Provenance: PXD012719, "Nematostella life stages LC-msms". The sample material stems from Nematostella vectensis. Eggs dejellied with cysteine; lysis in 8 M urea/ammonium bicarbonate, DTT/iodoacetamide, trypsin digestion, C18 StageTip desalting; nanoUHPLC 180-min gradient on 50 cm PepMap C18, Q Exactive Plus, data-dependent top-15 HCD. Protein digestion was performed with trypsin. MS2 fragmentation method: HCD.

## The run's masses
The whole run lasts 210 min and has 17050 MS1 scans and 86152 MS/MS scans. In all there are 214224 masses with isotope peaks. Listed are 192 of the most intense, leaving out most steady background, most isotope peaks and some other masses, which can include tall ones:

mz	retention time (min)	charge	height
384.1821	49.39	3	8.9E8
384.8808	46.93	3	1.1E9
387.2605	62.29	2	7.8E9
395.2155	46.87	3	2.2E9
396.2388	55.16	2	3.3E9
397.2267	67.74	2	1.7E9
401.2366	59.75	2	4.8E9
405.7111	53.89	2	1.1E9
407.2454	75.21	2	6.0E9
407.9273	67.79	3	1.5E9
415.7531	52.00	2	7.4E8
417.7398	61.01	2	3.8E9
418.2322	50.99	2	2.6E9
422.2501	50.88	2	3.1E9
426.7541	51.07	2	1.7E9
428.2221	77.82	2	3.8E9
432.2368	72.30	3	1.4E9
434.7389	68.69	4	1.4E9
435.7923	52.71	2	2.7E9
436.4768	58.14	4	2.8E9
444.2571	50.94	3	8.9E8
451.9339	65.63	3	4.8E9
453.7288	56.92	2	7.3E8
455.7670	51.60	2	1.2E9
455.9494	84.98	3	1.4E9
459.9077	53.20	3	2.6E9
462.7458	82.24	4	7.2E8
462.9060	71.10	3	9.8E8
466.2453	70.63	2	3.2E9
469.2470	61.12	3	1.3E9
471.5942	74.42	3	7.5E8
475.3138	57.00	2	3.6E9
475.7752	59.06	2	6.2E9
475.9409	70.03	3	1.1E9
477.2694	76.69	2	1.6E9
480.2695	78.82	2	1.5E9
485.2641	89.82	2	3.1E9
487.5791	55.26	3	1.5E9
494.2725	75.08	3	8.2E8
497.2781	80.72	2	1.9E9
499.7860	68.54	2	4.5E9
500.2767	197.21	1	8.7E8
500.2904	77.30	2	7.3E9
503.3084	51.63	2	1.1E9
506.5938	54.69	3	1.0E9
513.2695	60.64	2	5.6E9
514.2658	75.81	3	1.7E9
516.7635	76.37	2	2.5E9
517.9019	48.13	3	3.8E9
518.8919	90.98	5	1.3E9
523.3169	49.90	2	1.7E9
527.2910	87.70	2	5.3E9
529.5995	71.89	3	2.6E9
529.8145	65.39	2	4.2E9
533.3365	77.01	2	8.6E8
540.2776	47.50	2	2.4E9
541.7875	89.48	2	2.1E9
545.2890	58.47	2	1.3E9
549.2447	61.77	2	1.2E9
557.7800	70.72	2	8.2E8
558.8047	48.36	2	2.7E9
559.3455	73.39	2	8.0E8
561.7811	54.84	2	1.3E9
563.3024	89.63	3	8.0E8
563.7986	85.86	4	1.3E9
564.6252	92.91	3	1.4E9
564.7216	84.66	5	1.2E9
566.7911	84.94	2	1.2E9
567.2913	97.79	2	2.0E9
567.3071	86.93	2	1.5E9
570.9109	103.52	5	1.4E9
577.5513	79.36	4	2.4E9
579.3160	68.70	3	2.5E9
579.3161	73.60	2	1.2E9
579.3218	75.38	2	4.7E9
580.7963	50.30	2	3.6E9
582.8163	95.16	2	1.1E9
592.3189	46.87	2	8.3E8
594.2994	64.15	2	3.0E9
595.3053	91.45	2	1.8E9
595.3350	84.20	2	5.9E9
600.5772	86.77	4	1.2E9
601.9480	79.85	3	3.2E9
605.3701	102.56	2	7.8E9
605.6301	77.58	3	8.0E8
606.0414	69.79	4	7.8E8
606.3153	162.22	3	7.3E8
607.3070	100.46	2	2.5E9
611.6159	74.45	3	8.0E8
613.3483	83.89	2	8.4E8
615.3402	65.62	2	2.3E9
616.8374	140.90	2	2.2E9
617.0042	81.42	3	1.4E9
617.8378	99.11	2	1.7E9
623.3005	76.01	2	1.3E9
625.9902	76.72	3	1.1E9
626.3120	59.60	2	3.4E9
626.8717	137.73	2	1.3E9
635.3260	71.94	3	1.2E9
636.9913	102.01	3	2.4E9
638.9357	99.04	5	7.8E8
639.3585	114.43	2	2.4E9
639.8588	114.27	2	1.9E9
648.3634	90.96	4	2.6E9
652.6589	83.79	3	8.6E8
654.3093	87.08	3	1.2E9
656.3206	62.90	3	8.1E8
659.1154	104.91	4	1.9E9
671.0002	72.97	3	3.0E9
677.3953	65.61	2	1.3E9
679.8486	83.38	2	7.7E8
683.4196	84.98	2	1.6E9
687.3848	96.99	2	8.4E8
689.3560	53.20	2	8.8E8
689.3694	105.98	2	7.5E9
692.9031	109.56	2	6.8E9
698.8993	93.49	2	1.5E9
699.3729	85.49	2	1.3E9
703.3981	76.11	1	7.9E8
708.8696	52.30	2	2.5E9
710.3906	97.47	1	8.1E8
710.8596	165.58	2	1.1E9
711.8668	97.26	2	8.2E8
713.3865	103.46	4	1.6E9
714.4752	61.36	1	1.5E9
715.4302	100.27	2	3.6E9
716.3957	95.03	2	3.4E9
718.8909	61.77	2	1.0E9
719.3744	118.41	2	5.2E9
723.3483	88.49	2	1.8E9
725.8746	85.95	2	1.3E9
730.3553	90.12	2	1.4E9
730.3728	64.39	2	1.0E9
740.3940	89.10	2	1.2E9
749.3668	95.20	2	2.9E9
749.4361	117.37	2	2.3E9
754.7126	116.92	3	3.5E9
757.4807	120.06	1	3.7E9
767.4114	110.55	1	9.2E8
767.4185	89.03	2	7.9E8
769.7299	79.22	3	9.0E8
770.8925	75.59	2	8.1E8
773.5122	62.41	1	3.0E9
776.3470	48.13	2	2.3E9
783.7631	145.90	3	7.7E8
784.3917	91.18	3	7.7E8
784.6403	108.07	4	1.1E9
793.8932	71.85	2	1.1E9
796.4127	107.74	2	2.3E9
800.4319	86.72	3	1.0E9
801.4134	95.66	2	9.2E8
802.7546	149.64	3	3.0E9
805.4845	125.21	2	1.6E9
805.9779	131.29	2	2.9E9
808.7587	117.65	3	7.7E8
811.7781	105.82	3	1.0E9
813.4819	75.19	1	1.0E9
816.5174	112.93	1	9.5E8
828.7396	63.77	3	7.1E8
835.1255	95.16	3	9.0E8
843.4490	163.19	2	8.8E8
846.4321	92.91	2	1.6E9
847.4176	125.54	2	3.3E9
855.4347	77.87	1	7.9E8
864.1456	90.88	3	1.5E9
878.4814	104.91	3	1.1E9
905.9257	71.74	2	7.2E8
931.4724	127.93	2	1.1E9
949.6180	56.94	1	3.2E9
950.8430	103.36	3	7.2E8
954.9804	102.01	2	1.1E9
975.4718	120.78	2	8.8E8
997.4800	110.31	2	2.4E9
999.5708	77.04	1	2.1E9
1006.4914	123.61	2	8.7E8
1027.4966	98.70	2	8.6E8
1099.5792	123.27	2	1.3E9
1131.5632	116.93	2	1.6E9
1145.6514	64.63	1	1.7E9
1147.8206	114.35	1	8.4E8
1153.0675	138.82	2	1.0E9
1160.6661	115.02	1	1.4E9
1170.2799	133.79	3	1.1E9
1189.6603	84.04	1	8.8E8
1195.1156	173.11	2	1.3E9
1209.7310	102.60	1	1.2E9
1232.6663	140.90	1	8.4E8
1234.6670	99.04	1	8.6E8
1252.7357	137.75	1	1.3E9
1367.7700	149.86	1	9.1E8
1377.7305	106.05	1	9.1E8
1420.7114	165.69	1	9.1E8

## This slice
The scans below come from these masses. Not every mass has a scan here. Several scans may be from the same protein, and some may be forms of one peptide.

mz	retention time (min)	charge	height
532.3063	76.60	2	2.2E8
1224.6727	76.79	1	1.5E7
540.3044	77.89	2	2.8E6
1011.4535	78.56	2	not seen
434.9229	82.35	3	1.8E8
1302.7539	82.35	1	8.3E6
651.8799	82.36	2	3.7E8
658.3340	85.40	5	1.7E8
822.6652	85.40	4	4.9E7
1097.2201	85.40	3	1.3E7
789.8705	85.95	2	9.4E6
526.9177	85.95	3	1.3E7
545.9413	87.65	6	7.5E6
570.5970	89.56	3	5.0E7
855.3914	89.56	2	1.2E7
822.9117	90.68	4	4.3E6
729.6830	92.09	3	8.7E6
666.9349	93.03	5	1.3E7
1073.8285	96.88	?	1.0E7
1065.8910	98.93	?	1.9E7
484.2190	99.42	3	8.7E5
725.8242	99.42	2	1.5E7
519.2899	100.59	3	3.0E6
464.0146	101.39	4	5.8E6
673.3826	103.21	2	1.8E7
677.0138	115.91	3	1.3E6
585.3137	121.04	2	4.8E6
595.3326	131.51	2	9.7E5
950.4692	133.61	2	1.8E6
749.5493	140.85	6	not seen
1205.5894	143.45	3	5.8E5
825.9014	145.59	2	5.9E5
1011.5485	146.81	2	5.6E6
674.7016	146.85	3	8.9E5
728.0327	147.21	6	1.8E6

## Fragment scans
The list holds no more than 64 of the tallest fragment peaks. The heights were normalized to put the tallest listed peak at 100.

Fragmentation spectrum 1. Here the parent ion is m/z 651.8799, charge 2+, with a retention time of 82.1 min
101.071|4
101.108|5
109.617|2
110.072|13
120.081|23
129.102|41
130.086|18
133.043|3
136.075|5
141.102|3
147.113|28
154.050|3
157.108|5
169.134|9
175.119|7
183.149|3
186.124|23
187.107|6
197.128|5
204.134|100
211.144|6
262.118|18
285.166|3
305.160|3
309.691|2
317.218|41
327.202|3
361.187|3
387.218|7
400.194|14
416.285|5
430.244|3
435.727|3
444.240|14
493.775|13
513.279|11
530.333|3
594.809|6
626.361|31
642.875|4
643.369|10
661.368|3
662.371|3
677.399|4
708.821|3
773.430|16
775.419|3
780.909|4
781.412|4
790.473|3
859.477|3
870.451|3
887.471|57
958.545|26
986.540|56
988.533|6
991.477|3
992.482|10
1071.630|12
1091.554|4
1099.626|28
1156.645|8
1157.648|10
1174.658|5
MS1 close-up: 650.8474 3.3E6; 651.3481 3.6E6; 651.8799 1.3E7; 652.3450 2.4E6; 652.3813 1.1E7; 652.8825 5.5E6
Interpretation: RQDIIFNVIGK
Chance of being right: 0.99
Peaks accounted for: y1 147.113, y2 204.134, y3 317.218, y4 416.285, y5 530.333, y6 677.399, b2 285.166, b3 400.194, b4 513.279, b5 626.361, b6 773.430, b6 2+ 387.218, b7 887.471, b7 2+ 444.240, b8 986.540, b8 2+ 493.775, b9 1099.626, b10 1156.645, y1-H2O 129.102, y1-NH3 130.086, y2-H2O 186.124, y2-NH3 187.107, b7-NH3 870.451, b7-NH3 2+ 435.727, a7 859.477, a8 958.545, a9 1071.630, parent-H2O 2+ 642.875, parent-NH3 2+ 643.369, FN internal 262.118, NVI internal 327.202, FNV internal 361.187, imm(Q) 101.071, imm(K) 101.108, imm(F) 120.081, b10 M+1 1157.648

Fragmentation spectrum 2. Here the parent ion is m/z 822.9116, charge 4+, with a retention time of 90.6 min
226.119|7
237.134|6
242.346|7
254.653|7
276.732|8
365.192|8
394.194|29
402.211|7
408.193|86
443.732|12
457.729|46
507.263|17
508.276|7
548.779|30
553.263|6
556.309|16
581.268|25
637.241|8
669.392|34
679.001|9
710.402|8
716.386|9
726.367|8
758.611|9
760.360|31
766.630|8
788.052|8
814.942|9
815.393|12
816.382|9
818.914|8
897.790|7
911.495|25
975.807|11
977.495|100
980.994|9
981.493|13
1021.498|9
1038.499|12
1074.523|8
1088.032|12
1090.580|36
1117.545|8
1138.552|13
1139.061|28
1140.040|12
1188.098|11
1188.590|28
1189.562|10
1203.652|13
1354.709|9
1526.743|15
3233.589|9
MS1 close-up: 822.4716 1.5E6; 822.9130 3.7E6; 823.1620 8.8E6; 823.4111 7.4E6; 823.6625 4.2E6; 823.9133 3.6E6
Interpretation: GAVHSEPHVVTVN(deam)GQHLGDVEDVSNAIEHLK
Chance of being right: 0.80
Competing matches: anything else (0.20)
Peaks accounted for: y8 911.495, y18 2+ 980.994, y19 2+ 1038.499, y20 2+ 1088.032, y21 2+ 1138.552, y22 2+ 1188.098, y25 2+ 1354.709, b4 365.192, b6 581.268, b8 815.393, b8 2+ 408.193, b9 2+ 457.729, b10 2+ 507.263, b20 3+ 679.001, b22 2+ 1140.040, b22 3+ 760.360, b23 2+ 1189.562, y13-NH3 2+ 726.367, b11-H2O 2+ 548.779, VH internal 237.134, y18 2+ M+1 981.493, y21 2+ M+1 1139.061, y22 2+ M+1 1188.590

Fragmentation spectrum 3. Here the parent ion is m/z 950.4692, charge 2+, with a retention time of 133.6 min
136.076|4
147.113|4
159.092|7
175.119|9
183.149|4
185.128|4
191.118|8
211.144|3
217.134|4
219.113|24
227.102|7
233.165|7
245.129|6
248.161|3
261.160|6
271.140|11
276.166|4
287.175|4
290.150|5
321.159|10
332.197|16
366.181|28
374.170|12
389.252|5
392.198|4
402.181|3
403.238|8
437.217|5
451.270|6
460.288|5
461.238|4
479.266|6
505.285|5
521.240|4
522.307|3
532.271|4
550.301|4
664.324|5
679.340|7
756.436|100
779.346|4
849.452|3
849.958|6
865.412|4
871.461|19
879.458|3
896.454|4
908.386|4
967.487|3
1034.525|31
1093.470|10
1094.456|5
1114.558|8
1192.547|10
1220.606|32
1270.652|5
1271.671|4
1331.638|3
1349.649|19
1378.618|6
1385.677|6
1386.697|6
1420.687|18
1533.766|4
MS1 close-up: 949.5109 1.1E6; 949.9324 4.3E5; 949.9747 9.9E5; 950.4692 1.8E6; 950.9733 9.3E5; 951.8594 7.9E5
Interpretation: AAQMLDGVFAFC(cam)IIDTK
Chance of being right: 0.90
Peaks accounted for: y1 147.113, y2 248.161, y7 896.454, y8 967.487, y9 1114.558, y11 1270.652, y12 1385.677, b3 271.140, b4 402.181
Another precursor seems to contribute: FAFLAEWYDPQAALTR, charge 2, m/z 949.98; its peaks: y1 175.119, b2 219.113, y2 276.166, b3 366.181, y3 389.252, y4 460.288, b4 479.266, b5 550.301, b6 679.340, y7 756.436, y8 871.461, y9 1034.525, y10 1220.606, y11 1349.649, y12 1420.687, y13 1533.766

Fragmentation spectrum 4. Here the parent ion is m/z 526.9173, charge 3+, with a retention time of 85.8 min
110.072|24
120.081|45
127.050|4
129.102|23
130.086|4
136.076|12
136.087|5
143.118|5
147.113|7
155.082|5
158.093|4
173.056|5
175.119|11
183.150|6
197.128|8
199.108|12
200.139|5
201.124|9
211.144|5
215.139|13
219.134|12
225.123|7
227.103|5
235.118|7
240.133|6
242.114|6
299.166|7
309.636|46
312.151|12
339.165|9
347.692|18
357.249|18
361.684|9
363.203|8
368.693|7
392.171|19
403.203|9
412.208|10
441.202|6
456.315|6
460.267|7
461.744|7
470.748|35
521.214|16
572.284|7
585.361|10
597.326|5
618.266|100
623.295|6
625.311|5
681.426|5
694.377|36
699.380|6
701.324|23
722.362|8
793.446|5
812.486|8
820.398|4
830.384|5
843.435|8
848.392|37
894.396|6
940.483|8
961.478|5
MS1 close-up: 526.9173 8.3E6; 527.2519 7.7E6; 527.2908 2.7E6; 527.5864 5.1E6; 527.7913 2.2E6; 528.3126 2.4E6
Interpretation: KGEWAEFLPEC(cam)GR
Chance of being right: 0.99
Peaks accounted for: y1 175.119, y3 392.171, y4 521.214, y5 618.266, y5 2+ 309.636, b5 572.284, b6 701.324, b7 848.392, b8 961.478, y1-NH3 158.093, b7-H2O 830.384, a7 820.398, imm(F) 120.081

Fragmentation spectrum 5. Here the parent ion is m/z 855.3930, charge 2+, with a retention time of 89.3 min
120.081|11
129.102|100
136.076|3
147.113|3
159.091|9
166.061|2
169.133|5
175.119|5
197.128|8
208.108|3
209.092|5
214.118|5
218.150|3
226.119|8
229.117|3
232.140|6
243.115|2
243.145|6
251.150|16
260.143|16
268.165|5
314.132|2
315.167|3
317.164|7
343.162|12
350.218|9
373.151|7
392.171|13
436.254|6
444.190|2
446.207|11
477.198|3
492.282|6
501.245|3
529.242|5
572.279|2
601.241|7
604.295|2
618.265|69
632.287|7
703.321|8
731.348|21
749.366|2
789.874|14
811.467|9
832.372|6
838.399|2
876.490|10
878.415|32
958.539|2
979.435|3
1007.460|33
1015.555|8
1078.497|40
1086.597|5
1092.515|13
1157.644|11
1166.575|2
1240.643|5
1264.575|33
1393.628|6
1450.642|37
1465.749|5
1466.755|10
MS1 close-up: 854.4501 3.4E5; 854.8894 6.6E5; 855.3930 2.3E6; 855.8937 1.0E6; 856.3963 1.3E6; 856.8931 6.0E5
Relative to scan 4, the neutral mass is about 131.04 Da heavier. Recurring here: scan 4's y1, y3 and y5. Shifted by that mass: scan 4's b5 to 703.321 (b6 here), b6 to 832.372 (b7 here), b7 to 979.435 (b8 here), b8 to 1092.515 (b9 here).
Interpretation: MKGEWAEFLPEC(cam)GR
Chance of being right: 0.99
Peaks accounted for: y1 175.119, y2 232.140, y3 392.171, y5 618.265, y6 731.348, y7 878.415, y8 1007.460, y9 1078.497, y10 1264.575, y11 1393.628, y12 1450.642, y13 2+ 789.874, b2 260.143, b3 317.164, b4 446.207, b5 632.287, b6 703.321, b7 832.372, b8 979.435, b9 1092.515, y5-NH3 601.241, b2-NH3 243.115, a5 604.295, KGE internal 315.167, GEW internal 373.151, GEWA internal 444.190, KGEW internal 501.245, imm(F) 120.081, imm(W) 159.091

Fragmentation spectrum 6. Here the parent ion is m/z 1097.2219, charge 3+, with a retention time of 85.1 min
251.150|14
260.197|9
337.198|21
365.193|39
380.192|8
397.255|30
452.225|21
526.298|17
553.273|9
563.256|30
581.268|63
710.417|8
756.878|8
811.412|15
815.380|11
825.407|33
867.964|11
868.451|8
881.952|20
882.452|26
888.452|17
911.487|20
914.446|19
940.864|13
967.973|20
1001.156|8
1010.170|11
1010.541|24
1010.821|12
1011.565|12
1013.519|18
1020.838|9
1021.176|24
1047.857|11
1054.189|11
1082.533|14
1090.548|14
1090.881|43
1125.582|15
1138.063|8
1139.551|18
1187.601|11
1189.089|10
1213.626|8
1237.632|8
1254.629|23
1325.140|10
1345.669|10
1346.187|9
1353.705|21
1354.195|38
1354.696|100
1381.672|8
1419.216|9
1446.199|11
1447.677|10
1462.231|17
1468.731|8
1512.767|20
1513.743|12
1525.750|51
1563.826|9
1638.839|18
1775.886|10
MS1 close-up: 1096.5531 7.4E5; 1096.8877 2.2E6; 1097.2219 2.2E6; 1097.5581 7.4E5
Interpretation: GAVHSEPHVVTVNGQHLGDVEDVSNAIEHLK as its M+2 isotope
Chance of being right: 0.99
Peaks accounted for: y2 260.197, y3 397.255, y4 526.298, y6 710.417, y8 911.487, y10 1125.582, y11 1254.629, y12 1353.705, y13 1468.731, y14 1525.750, y15 1638.839, y16 1775.886, y16 2+ 888.452, y21 2+ 1138.063, y22 2+ 1187.601, y25 2+ 1354.195, y27 2+ 1462.231, y28 3+ 1020.838, b4 365.193, b5 452.225, b6 581.268, b8 815.380, b9 914.446, b10 1013.519, b12 1213.626, b15 1512.767, b15 2+ 756.878, b16 2+ 825.407, b17 2+ 881.952, b19 2+ 967.973, b22 2+ 1139.551, b23 2+ 1189.089, b26 2+ 1325.140, b27 2+ 1381.672, b28 2+ 1446.199, y15-NH3 2+ 811.412, y25-NH3 2+ 1345.669, b6-H2O 563.256, a4 337.198, a6 553.273, parent-H2O 3+ 1090.548, parent-NH3 3+ 1090.881, HL internal 251.150, IEH internal 380.192, b17 2+ M+1 882.452, y28 3+ M+1 1021.176, y25 2+ M+1 1354.696

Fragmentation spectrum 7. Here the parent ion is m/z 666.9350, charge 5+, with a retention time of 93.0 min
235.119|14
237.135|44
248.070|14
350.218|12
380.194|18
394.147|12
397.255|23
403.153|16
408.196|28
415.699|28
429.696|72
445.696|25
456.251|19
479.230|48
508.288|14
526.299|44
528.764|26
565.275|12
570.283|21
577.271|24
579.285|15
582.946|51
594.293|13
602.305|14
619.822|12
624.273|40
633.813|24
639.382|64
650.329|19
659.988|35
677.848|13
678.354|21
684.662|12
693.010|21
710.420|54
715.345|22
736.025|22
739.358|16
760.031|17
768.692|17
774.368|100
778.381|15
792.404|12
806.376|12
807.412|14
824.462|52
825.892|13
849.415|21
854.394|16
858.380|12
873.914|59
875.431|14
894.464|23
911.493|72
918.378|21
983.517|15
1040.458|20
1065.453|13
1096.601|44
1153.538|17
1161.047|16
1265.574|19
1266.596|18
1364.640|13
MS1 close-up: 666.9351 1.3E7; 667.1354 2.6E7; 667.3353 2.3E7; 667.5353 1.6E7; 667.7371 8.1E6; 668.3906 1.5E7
Interpretation: (carb)-GAVHSEPHVVTVNGQHLGDVEDVSNAIEHLK
Chance of being right: 0.80
Competing matches: anything else (0.20)
Peaks accounted for: y3 397.255, y4 526.299, y5 639.382, y6 710.420, y7 824.462, y8 911.493, y8 2+ 456.251, b4 408.196, b6 624.273, b8 858.380, b8 2+ 429.696, b9 2+ 479.230, b10 2+ 528.764, b11 2+ 579.285, b15 2+ 778.381, b19 3+ 659.988, b20 3+ 693.010, b21 3+ 736.025, b22 2+ 1161.047, b22 3+ 774.368, y4-H2O 508.288, y8-NH3 894.464, b11-H2O 2+ 570.283, b12-H2O 2+ 619.822, PH internal 235.119, VH internal 237.135, IEH internal 380.194

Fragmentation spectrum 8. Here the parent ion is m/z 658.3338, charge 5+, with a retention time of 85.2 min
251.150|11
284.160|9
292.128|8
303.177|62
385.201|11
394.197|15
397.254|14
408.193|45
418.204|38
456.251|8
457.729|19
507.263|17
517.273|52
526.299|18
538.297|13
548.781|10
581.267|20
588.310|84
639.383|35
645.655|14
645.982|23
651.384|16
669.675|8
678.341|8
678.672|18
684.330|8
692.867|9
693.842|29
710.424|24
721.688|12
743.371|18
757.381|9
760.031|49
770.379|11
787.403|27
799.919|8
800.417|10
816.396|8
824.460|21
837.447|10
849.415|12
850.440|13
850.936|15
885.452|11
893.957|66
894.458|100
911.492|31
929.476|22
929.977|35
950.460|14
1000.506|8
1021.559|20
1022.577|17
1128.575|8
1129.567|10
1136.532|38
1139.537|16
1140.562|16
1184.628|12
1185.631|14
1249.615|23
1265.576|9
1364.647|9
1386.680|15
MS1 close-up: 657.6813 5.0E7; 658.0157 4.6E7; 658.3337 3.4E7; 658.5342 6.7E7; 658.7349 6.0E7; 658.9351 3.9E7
Interpretation: GAVHSEPHVVTVNGQHLGDVEDVSNAIEHLK
Chance of being right: 0.99
Peaks accounted for: y3 397.254, y4 526.299, y5 639.383, y6 710.424, y7 824.460, y8 911.492, y8 2+ 456.251, b6 581.267, b8 2+ 408.193, b9 2+ 457.729, b10 2+ 507.263, b17 3+ 588.310, b19 3+ 645.655, b20 3+ 678.672, b21 3+ 721.688, b22 2+ 1139.537, b22 3+ 760.031, y8-NH3 894.458, y21-NH3 2+ 1129.567, b11-H2O 2+ 548.781, b14-NH3 2+ 684.330, b16-H2O 2+ 816.396, HL internal 251.150

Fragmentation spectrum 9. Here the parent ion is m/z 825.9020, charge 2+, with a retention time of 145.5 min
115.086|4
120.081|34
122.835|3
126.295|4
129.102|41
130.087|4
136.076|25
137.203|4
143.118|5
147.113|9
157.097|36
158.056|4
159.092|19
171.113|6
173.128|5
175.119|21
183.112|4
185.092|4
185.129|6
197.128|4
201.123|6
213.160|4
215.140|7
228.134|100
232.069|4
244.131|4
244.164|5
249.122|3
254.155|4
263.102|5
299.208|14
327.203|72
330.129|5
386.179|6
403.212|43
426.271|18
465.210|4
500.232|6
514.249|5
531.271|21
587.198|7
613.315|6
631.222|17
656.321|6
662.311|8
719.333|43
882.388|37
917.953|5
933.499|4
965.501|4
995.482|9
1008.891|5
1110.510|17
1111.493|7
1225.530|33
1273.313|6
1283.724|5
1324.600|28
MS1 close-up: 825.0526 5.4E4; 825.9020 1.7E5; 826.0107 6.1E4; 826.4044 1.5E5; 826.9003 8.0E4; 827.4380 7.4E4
Interpretation: (carb)-LAVVDDLYGMQPMR
Chance of being right: 0.90
Peaks accounted for: y1 175.119, y3 403.212, y4 531.271, y5 662.311, y6 719.333, y7 882.388, y8 995.482, y9 1110.510, y10 1225.530, y11 1324.600, b1 157.097, b2 228.134, b3 327.203, b4 426.271, b6 656.321, y4-NH3 514.249, a1 129.102, a3 299.208, AV-CO internal 143.118, AV internal 171.113, VDD internal 330.129, imm(Y) 136.076

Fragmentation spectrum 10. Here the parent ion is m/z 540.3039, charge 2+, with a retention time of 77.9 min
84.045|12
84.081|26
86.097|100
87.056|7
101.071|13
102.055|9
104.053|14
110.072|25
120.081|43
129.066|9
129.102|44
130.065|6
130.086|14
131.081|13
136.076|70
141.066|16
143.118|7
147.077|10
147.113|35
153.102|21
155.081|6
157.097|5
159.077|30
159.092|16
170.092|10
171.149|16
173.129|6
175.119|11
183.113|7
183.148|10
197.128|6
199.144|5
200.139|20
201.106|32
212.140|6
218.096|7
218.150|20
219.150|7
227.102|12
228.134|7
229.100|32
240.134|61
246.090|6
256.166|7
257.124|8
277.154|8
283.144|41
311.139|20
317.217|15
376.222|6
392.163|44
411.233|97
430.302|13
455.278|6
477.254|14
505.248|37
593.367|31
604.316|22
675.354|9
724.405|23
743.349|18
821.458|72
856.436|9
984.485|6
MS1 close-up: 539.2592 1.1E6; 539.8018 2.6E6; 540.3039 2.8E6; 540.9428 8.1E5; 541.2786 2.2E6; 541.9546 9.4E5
Interpretation: ASVPMYLVAK as its M+1 isotope
Chance of being right: 0.99
Peaks accounted for: y1 147.113, y2 218.150, y3 317.217, y4 430.302, y5 593.367, y6 724.405, y7 821.458, y7 2+ 411.233, b2 159.077, y1-H2O 129.102, y1-NH3 130.086, y2-H2O 200.139, b2-H2O 141.066, b3-H2O 240.134, a2 131.081, VP internal 197.128, PM-CO internal 201.106, PM internal 229.100, YL internal 277.154, YLV internal 376.222, PMY internal 392.163, PMYL internal 505.248, PMYLV internal 604.316, PMYLVA internal 675.354, imm(K-NH3) 84.081, imm(L/I) 86.097, imm(M) 104.053, imm(Y) 136.076

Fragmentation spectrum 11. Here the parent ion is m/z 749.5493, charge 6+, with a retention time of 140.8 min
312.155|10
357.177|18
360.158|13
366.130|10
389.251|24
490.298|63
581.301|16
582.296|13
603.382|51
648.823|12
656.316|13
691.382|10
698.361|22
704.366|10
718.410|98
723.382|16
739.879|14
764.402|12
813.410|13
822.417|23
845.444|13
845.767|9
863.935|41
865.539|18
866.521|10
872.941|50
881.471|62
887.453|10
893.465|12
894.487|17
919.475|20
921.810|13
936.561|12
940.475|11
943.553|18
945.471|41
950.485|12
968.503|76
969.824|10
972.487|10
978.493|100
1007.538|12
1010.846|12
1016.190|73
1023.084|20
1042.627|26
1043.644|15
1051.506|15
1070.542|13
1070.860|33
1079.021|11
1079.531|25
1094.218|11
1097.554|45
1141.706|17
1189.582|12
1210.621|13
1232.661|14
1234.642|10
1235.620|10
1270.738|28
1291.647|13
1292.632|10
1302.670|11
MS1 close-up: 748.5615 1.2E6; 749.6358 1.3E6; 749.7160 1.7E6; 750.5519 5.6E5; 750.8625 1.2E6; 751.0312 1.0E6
Interpretation: KVAAHIGSEHHEVTFTPEEGIQALHDVIYALESYDITTIR as its M+2 isotope
Chance of being right: 0.85
Competing matches: anything else (0.15)
Peaks accounted for: y3 389.251, y4 490.298, y5 603.382, y6 718.410, y7 881.471, y8 968.503, y9 1097.554, y10 1210.621, b12 2+ 648.823, b13 2+ 698.361, b15 2+ 822.417, b16 2+ 872.941, b16 3+ 582.296, b20 2+ 1079.021, b24 2+ 1291.647, b26 3+ 945.471, b27 3+ 978.493, b28 3+ 1016.190, b29 3+ 1070.542, b30 3+ 1094.218, y8-H2O 950.485, y9-H2O 1079.531, b14-H2O 2+ 739.879, b15-H2O 2+ 813.410, b16-H2O 2+ 863.935, SYD internal 366.130

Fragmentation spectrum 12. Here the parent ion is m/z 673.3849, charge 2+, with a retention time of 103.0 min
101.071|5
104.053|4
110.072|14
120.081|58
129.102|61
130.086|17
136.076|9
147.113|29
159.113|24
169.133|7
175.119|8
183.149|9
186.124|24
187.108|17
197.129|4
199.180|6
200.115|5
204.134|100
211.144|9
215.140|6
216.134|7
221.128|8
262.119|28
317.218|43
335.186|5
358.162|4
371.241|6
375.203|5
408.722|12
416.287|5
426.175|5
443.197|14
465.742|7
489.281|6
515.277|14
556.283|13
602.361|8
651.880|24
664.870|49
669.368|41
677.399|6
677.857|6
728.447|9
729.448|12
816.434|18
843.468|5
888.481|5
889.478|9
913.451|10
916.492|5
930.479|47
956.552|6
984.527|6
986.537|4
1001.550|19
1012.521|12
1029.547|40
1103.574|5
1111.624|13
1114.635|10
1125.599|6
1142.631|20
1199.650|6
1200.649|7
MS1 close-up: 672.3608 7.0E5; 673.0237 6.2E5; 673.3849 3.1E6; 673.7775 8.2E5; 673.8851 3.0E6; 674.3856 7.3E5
Relative to scan 1, the neutral mass is about 43.01 Da heavier. The peaks in common include scan 1's y1, y2, y3, y4 and y6. Moved by the same mass, divided by the ion's charge: that scan's b3 to 443.197, b4 to 556.283, b5 to 669.368, b6 to 816.434, b6 2+ to 408.722.
Interpretation: (carb)-RQDIIFNVIGK
Chance of being right: 0.75
Competing matches: anything else (0.25)
Peaks accounted for: y1 147.113, y2 204.134, y3 317.218, y4 416.287, y6 677.399, b1 200.115, b3 443.197, b4 556.283, b5 669.368, b5 2+ 335.186, b6 816.434, b6 2+ 408.722, b7 930.479, b7 2+ 465.742, b8 1029.547, b8 2+ 515.277, b9 1142.631, b10 1199.650, y1-H2O 129.102, y1-NH3 130.086, y2-H2O 186.124, y2-NH3 187.108, b3-NH3 426.175, b7-NH3 913.451, b8-NH3 1012.521, b9-NH3 1125.599, a8 1001.550, a9 1114.635, parent-NH3 2+ 664.870, FN internal 262.119, IFN internal 375.203, imm(Q) 101.071, imm(F) 120.081, b10 M+1 1200.649

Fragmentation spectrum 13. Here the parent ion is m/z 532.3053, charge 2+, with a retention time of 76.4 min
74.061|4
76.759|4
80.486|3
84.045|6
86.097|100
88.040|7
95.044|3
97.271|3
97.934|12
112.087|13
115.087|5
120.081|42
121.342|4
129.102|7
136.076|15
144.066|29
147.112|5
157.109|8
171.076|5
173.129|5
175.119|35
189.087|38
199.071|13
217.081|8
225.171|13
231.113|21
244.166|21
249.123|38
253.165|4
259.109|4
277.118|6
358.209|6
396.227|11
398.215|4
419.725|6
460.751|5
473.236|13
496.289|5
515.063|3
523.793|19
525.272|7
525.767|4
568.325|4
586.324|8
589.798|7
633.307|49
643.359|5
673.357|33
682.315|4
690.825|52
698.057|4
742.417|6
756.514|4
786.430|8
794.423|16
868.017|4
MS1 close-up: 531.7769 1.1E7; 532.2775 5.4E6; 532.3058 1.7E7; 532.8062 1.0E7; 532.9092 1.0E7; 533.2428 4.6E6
Interpretation: RLPEFVFR
Chance of being right: 0.98
Peaks accounted for: y1 175.119, y4 568.325, y6 794.423, b4 496.289, b5 643.359, b6 742.417, y1-H2O 157.109, b2-NH3 253.165, parent-NH3 2+ 523.793, PEFV internal 473.236, imm(E-H2O) 84.045, imm(L/I) 86.097, imm(R-NH3) 112.087, imm(F) 120.081

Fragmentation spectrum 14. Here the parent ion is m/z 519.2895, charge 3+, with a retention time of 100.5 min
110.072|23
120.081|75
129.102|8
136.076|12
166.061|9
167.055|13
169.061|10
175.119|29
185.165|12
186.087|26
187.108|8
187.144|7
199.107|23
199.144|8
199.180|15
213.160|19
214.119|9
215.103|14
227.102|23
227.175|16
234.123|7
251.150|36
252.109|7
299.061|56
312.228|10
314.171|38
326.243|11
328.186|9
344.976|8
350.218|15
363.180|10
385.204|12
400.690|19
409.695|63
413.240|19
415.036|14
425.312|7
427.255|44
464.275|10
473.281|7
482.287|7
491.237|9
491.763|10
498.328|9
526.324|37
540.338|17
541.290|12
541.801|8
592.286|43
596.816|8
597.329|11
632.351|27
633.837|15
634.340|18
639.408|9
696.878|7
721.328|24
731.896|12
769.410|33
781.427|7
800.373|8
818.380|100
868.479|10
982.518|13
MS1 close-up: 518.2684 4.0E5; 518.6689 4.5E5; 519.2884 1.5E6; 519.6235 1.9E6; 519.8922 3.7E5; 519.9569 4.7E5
Interpretation: VDVVLIVPETQGMR
Chance of being right: 0.99
Peaks accounted for: y1 175.119, y3 363.180, y4 491.237, y5 592.286, y6 721.328, y7 818.380, y7 2+ 409.695, b2 215.103, b3 314.171, b4 413.240, b5 526.324, b6 639.408, y7-H2O 800.373, y7-H2O 2+ 400.690, a2 187.108, a5 498.328, VVL internal 312.228, VLI internal 326.243, VVLI internal 425.312, DVVL internal 427.255

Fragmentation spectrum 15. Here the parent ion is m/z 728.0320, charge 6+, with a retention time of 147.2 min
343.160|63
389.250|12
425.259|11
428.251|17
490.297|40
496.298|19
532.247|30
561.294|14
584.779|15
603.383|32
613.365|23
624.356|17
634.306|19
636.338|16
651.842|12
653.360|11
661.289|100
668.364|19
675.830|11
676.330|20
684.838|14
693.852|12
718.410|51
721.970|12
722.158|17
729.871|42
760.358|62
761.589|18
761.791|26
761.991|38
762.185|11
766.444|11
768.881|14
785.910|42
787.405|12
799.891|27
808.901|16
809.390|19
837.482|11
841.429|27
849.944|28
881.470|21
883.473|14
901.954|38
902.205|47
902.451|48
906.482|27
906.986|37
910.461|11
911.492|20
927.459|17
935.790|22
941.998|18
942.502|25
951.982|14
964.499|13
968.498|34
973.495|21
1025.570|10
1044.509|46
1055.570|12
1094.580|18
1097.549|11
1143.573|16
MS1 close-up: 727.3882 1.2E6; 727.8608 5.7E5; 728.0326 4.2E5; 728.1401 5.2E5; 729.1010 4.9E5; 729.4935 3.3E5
Interpretation: VAAHIGSEHHEVTFTPEEGIQALHDVIYALESYDITTIR as its M+1 isotope
Chance of being right: 0.70
Competing matches: VAAHIGSEHHEVTFTPEEGIQ(deam)ALHDVIYALESYDITTIR (0.15); anything else (0.15)
Peaks accounted for (first sequence): y3 389.250, y4 490.297, y5 603.383, y6 718.410, y7 881.470, y8 968.498, y9 1097.549, b7 636.338, b9 902.451, b11 2+ 584.779, b12 2+ 634.306, b13 2+ 684.838, b15 2+ 808.901, b26 3+ 935.790, b27 3+ 973.495, b13-H2O 2+ 675.830, b15-H2O 2+ 799.891, b13-H2O 2+ M+1 676.330

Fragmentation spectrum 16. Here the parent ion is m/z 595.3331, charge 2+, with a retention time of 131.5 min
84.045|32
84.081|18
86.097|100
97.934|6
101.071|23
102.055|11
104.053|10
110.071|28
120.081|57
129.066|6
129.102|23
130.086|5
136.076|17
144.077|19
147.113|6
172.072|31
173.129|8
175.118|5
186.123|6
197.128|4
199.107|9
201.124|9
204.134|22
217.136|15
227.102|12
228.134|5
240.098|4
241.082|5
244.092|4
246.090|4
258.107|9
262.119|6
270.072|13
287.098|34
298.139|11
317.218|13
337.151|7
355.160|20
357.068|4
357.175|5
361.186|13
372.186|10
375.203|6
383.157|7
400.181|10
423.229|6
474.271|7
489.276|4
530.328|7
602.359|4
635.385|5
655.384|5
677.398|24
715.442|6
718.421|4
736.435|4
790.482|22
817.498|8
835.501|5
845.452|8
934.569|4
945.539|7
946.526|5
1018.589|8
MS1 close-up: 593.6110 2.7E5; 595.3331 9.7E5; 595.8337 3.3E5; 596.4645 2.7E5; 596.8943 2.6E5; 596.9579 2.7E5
Compared with scan 1, the neutral mass is about 113.09 Da lighter. Shared peaks include that scan's y1, y2, y3, y5 and y6. Moved by the same mass: scan 1's b2 to 172.072 (b1 here), b3 to 287.098 (b2 here), b4 to 400.181 (b3 here).
Interpretation: (carb)-QDIIFNVIGK
Chance of being right: 0.85
Competing matches: anything else (0.15)
Peaks accounted for: y1 147.113, y2 204.134, y3 317.218, y5 530.328, y6 677.398, y7 790.482, y9 1018.589, b1 172.072, b2 287.098, b3 400.181, y1-H2O 129.102, y1-NH3 130.086, y2-H2O 186.123, b2-NH3 270.072, b3-NH3 383.157, a1 144.077, a3 372.186, FN internal 262.119, FNV internal 361.186, IFN internal 375.203, IFNV internal 474.271, imm(Q-NH3) 84.045, imm(K-NH3) 84.081, imm(L/I) 86.097, imm(Q) 101.071, imm(F) 120.081

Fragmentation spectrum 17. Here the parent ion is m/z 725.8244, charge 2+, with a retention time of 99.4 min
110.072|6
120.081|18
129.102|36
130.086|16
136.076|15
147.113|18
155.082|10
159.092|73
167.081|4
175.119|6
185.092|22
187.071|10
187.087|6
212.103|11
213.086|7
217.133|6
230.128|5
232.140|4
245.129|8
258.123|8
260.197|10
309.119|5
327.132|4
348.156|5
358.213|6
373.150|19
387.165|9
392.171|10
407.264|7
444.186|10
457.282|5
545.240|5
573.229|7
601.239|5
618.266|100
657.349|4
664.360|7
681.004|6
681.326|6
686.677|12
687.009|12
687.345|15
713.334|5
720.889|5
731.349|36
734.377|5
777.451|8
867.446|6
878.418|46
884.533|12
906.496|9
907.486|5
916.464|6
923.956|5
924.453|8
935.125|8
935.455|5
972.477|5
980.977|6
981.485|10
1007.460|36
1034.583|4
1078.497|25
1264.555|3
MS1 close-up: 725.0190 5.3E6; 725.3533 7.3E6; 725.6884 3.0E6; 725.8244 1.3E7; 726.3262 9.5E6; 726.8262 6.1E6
Compared with scan 4, the neutral mass is about 128.10 Da lighter. Shared peaks include that scan's y1, y3 and y5. Moved by the same mass: scan 4's b5 to 444.186 (b4 here), b6 to 573.229 (b5 here).
Interpretation: GEWAEFLPEC(cam)GR
Chance of being right: 0.99
Peaks accounted for: y1 175.119, y2 232.140, y3 392.171, y5 618.266, y6 731.349, y7 878.418, y8 1007.460, y9 1078.497, b2 187.071, b3 373.150, b4 444.186, b5 573.229, y5-NH3 601.239, y6-H2O 713.334, WA-CO internal 230.128, WA internal 258.123, AEF internal 348.156, FLP internal 358.213, EWA internal 387.165, imm(F) 120.081, imm(W) 159.092

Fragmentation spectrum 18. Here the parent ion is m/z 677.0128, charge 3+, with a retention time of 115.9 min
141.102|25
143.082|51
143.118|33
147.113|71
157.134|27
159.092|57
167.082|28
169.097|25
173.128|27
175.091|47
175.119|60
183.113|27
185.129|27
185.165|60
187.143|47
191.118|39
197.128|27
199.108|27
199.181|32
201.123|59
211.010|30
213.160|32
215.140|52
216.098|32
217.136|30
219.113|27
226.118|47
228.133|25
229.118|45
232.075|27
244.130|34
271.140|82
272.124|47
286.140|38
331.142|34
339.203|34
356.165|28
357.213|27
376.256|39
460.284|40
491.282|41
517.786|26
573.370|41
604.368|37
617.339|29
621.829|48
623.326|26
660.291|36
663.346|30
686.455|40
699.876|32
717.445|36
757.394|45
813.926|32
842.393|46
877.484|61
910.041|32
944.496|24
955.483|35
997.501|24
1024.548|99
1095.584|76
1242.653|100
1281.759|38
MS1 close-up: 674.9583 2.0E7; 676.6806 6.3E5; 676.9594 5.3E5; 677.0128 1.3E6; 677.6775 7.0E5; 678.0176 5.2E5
Interpretation: AAQMLDGVFAFC(cam)IIDTKK as its M+1 isotope
Chance of being right: 0.95
Peaks accounted for: y1 147.113, y3 376.256, y4 491.282, y5 604.368, y6 717.445, y7 877.484, y8 1024.548, y9 1095.584, y10 1242.653, y10 2+ 621.829, y12 2+ 699.876, y13 2+ 757.394, y14 2+ 813.926, b2 143.082, b3 271.140, DGV internal 272.124, LDG internal 286.140, AQM internal 331.142

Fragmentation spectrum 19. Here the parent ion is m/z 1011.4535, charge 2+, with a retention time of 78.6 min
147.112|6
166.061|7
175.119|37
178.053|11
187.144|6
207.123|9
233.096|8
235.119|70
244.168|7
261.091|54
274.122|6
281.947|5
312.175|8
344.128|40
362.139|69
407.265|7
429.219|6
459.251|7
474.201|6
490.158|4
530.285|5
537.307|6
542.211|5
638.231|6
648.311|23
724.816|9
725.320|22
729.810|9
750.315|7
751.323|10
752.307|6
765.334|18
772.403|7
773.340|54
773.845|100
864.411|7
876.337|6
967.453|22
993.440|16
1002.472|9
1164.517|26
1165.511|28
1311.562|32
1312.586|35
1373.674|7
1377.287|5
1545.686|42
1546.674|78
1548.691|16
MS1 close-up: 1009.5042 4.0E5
Interpretation: METIPHFSNC(cam)C(cam)LAFHR as its M+2 isotope
Chance of being right: 0.99
Peaks accounted for: y1 175.119, y2 312.175, y3 459.251, y4 530.285, y9 1164.517, y10 1311.562, y11 2+ 724.816, y12 1545.686, y12 2+ 773.340, b2 261.091, b3 362.139, b3-H2O 344.128, a2 233.096, y11 2+ M+1 725.320, y12 2+ M+1 773.845, y9 M+1 1165.511

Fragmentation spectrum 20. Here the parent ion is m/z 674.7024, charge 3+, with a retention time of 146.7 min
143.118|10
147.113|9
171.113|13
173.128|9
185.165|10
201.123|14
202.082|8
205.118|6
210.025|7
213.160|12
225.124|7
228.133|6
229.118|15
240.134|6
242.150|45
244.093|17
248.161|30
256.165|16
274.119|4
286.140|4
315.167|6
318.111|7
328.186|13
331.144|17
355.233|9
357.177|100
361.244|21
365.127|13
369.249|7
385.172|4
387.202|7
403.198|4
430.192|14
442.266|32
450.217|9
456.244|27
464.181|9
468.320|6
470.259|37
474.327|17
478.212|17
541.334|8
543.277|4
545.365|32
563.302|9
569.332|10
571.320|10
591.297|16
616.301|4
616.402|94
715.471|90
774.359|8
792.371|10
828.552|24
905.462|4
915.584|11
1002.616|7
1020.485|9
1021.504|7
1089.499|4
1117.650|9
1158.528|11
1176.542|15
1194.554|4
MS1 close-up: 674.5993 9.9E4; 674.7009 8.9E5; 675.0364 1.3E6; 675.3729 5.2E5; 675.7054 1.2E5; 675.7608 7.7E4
Interpretation: IGC(cam)FLSGGLDSSLVAALLTK
Chance of being right: 0.99
Peaks accounted for: y1 147.113, y2 248.161, y3 361.244, y4 474.327, y5 545.365, y6 616.402, y7 715.471, y8 828.552, y9 915.584, y10 1002.616, y11 1117.650, b2 171.113, b3 331.144, b4 478.212, b5 591.297, b8 792.371, b9 905.462, b10 1020.485, b12 1194.554, b8-H2O 774.359, b11-H2O 1089.499, b12-H2O 1176.542, a2 143.118, a4 450.217, a5 563.302, LS-CO internal 173.128, LV-CO internal 185.165, LS internal 201.123, SGG internal 202.082, LV internal 213.160, GGL internal 228.133, LD internal 229.118, VAA internal 242.150, AAL internal 256.165, GLD internal 286.140, LSGG internal 315.167, LVAA internal 355.233, GC(cam)F internal 365.127, AALL internal 369.249

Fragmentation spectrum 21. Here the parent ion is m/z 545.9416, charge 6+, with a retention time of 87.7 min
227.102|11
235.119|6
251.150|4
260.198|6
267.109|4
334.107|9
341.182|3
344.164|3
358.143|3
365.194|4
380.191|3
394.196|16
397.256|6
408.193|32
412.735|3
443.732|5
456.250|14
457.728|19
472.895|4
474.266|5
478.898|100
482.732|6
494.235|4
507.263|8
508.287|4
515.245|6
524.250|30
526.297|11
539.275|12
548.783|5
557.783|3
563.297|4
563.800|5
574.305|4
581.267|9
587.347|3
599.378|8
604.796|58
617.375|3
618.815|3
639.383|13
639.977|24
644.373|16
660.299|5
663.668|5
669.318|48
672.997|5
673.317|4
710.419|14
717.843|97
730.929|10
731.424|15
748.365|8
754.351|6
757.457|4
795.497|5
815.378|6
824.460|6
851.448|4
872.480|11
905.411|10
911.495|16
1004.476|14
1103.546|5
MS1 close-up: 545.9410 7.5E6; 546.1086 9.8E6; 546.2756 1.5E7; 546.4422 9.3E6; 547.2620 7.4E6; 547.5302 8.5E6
Compared with scan 8, the neutral mass is about 17.03 Da lighter. Shared peaks include scan 8's b10 2+, y3, y4, y5, y6, y7, y8 and y8 2+. Shifted by that mass, divided by the ion's charge: that scan's b19 3+ to 639.977, b20 3+ to 672.997, b22 3+ to 754.351.
Interpretation: GAVHSEPHVVTVN(-nh3)GQHLGDVEDVSNAIEHLK
Chance of being right: 0.50
Competing matches: GAVHSEPHVVTVNGQ(-nh3)HLGDVEDVSNAIEHLK (0.20); anything else (0.30)
Peaks accounted for (first sequence): y2 260.198, y3 397.256, y4 526.297, y5 639.383, y6 710.419, y7 824.460, y7 2+ 412.735, y8 911.495, y8 2+ 456.250, y10 2+ 563.297, b4 365.194, b6 581.267, b8 815.378, b8 2+ 408.193, b9 2+ 457.728, b10 2+ 507.263, b11 2+ 557.783, b15 2+ 748.365, b19 3+ 639.977, b20 3+ 672.997, b22 3+ 754.351, b29 3+ 1004.476, y4-H2O 508.287, y11-H2O 2+ 618.815, b11-H2O 2+ 548.783, IEH internal 380.191, y10 2+ M+1 563.800

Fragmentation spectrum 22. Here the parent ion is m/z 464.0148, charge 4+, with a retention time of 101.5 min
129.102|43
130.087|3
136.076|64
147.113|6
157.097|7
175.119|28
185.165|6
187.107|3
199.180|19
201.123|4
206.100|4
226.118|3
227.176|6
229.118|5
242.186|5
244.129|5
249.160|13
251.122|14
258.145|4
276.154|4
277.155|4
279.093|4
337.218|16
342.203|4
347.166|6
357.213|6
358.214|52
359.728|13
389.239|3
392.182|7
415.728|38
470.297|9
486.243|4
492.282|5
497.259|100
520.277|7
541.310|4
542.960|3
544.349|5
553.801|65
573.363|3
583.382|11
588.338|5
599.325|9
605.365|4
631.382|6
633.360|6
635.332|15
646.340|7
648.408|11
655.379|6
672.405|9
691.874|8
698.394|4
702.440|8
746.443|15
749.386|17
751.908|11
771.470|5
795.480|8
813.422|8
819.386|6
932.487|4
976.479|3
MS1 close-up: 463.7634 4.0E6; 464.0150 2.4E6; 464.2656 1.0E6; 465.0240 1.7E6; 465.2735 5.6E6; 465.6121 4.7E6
Interpretation: LLKDLYLYDVLRGDR as its M+1 isotope
Chance of being right: 0.99
Peaks accounted for: y1 175.119, y3 347.166, y6 2+ 358.214, y7 2+ 415.728, y8 2+ 497.259, y9 2+ 553.801, y10 2+ 635.332, y11 2+ 691.874, y12 2+ 749.386, b2 227.176, b4 470.297, b5 583.382, b6 746.443, y4-NH3 486.243, y5-NH3 599.325, y6-NH3 698.394, y8-NH3 976.479, a2 199.180, DL-CO internal 201.123, DL internal 229.118, LK internal 242.186, KD internal 244.129, LY-CO internal 249.160, LY internal 277.155, LKD internal 357.213, DLY internal 392.182, KDLY internal 520.277, imm(Y) 136.076

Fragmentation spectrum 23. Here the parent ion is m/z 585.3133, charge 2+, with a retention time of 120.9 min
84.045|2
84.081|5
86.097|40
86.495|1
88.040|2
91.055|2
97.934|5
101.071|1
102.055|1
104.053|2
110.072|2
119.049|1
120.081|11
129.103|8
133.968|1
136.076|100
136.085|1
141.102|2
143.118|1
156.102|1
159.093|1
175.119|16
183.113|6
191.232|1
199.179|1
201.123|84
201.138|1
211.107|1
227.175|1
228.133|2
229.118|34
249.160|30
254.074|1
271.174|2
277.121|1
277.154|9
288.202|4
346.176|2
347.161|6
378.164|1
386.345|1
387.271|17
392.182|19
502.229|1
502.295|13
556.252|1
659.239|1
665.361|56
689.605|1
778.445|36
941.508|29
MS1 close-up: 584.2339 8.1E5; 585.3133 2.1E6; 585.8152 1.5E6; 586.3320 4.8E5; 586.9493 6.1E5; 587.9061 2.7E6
Interpretation: DLYLYDVLR
Chance of being right: 0.99
Peaks accounted for: y1 175.119, y2 288.202, y3 387.271, y4 502.295, y5 665.361, y6 778.445, y7 941.508, b2 229.118, b3 392.182, y2-NH3 271.174, b2-H2O 211.107, a1 88.040, a2 201.123, LY-CO internal 249.160, LY internal 277.154, YDV internal 378.164, imm(L/I) 86.097, imm(Y) 136.076

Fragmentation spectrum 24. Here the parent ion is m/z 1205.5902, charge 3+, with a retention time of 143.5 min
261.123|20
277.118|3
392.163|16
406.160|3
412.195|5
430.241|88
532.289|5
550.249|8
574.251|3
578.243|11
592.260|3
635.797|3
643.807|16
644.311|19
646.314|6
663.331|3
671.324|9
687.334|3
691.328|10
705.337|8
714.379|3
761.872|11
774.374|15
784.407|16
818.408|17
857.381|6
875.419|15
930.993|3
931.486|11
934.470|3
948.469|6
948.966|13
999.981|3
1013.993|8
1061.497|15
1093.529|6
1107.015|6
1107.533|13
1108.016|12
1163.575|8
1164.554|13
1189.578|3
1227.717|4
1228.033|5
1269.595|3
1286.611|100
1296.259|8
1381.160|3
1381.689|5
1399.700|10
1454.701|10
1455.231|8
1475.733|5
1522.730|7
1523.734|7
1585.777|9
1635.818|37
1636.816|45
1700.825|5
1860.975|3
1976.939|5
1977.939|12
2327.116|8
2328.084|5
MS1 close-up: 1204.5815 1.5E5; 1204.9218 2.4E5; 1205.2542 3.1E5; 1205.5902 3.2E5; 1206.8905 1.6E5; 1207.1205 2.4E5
Interpretation: SVFEELFPGHHELIPYMWLPQWTGATDPSAR as its M+3 isotope
Chance of being right: 0.90
Peaks accounted for: y4 430.241, y6 646.314, y8 774.374, y9 875.419, y10 1061.497, y11 1189.578, y12 1286.611, y12 2+ 643.807, y13 1399.700, y14 1585.777, y17 1976.939, b5 592.260, b6 705.337, b13 1522.730, b13 2+ 761.872, b14 1635.818, b14 2+ 818.408, b16 2+ 948.469, b17 2+ 1013.993, b18 2+ 1107.015, b19 2+ 1163.575, y12-NH3 1269.595, y13-H2O 1381.689, y19-NH3 2+ 1093.529, b5-H2O 574.251, b6-H2O 687.334, PY internal 261.123, FE internal 277.118, PYM internal 392.163, FEE internal 406.160, PQW internal 412.195, PYMW internal 578.243, PGHHEL internal 671.324, PYMWL internal 691.328, y12 2+ M+1 644.311, b16 2+ M+1 948.966, b13 M+1 1523.734, b14 M+1 1636.816, y17 M+1 1977.939

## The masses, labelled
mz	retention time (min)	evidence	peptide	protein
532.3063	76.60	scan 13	RLPEFVFR	VWFA domain-containing protein (A8DW18)
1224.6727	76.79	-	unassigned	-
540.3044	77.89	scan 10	ASVPMYLVAK as its M+1 isotope	Asparagine synthetase [glutamine-hydrolyzing] (A7RXD3)
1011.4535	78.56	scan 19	METIPHFSNC(cam)C(cam)LAFHR as its M+2 isotope	Asparagine synthetase [glutamine-hydrolyzing] (A7RXD3)
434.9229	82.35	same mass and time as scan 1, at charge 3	RQDIIFNVIGK	VWFA domain-containing protein (A8DW18)
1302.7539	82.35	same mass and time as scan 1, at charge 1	RQDIIFNVIGK	VWFA domain-containing protein (A8DW18)
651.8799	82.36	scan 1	RQDIIFNVIGK	VWFA domain-containing protein (A8DW18)
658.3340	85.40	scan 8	GAVHSEPHVVTVNGQHLGDVEDVSNAIEHLK	VWFA domain-containing protein (A8DW18)
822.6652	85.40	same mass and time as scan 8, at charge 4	GAVHSEPHVVTVNGQHLGDVEDVSNAIEHLK	VWFA domain-containing protein (A8DW18)
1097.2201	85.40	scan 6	GAVHSEPHVVTVNGQHLGDVEDVSNAIEHLK as its M+2 isotope	VWFA domain-containing protein (A8DW18)
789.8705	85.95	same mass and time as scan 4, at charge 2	KGEWAEFLPEC(cam)GR	VWFA domain-containing protein (A8DW18)
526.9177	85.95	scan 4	KGEWAEFLPEC(cam)GR	VWFA domain-containing protein (A8DW18)
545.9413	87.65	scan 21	GAVHSEPHVVTVN(-nh3)GQHLGDVEDVSNAIEHLK (uncertain)	VWFA domain-containing protein (A8DW18), if the peptide is right
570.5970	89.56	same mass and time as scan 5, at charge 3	MKGEWAEFLPEC(cam)GR	VWFA domain-containing protein (A8DW18)
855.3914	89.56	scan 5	MKGEWAEFLPEC(cam)GR	VWFA domain-containing protein (A8DW18)
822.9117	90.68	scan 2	GAVHSEPHVVTVN(deam)GQHLGDVEDVSNAIEHLK (uncertain)	VWFA domain-containing protein (A8DW18), if the peptide is right
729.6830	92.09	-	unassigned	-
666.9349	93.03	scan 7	(carb)-GAVHSEPHVVTVNGQHLGDVEDVSNAIEHLK (uncertain)	VWFA domain-containing protein (A8DW18), if the peptide is right
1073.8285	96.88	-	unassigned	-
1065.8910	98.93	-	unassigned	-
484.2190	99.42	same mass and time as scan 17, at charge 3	GEWAEFLPEC(cam)GR	VWFA domain-containing protein (A8DW18)
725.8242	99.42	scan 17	GEWAEFLPEC(cam)GR	VWFA domain-containing protein (A8DW18)
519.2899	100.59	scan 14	VDVVLIVPETQGMR	VWFA domain-containing protein (A8DW18)
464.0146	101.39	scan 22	LLKDLYLYDVLRGDR as its M+1 isotope	Asparagine synthetase [glutamine-hydrolyzing] (A7RXD3)
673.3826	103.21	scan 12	(carb)-RQDIIFNVIGK (uncertain)	VWFA domain-containing protein (A8DW18), if the peptide is right
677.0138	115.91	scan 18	AAQMLDGVFAFC(cam)IIDTKK as its M+1 isotope	Asparagine synthetase [glutamine-hydrolyzing] (A7RXD3)
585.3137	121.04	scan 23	DLYLYDVLR	Asparagine synthetase [glutamine-hydrolyzing] (A7RXD3)
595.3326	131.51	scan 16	(carb)-QDIIFNVIGK	VWFA domain-containing protein (A8DW18)
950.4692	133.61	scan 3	AAQMLDGVFAFC(cam)IIDTK	Asparagine synthetase [glutamine-hydrolyzing] (A7RXD3)
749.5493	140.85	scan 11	KVAAHIGSEHHEVTFTPEEGIQALHDVIYALESYDITTIR as its M+2 isotope	Asparagine synthetase [glutamine-hydrolyzing] (A7RXD3)
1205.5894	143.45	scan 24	SVFEELFPGHHELIPYMWLPQWTGATDPSAR as its M+3 isotope	Asparagine synthetase [glutamine-hydrolyzing] (A7RXD3)
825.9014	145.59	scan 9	(carb)-LAVVDDLYGMQPMR	Asparagine synthetase [glutamine-hydrolyzing] (A7RXD3)
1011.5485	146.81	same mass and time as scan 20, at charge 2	IGC(cam)FLSGGLDSSLVAALLTK	Asparagine synthetase [glutamine-hydrolyzing] (A7RXD3)
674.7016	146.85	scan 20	IGC(cam)FLSGGLDSSLVAALLTK	Asparagine synthetase [glutamine-hydrolyzing] (A7RXD3)
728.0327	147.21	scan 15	VAAHIGSEHHEVTFTPEEGIQALHDVIYALESYDITTIR as its M+1 isotope (uncertain)	Asparagine synthetase [glutamine-hydrolyzing] (A7RXD3)

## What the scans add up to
- Scans 1, 4, 5, 6, 8, 13, 14, 16 and 17: 8 peptides of VWFA domain-containing protein (NEMVEDRAFT_v1g225879, A8DW18). These scans cover residues 16-29, 47-60, 65-72, 93-123 and 180-190 of its 219 residues. Scans 2, 7, 12 and 21 may belong here too.
- Scans 3, 9, 10, 11, 15, 18, 19, 20, 22, 23 and 24: 11 peptides of Asparagine synthetase [glutamine-hydrolyzing] (NEMVEDRAFT_v1g163815, A7RXD3). These scans cover residues 33-62, 112-129, 250-269, 298-347, 390-404 and 519-549 of its 555 residues.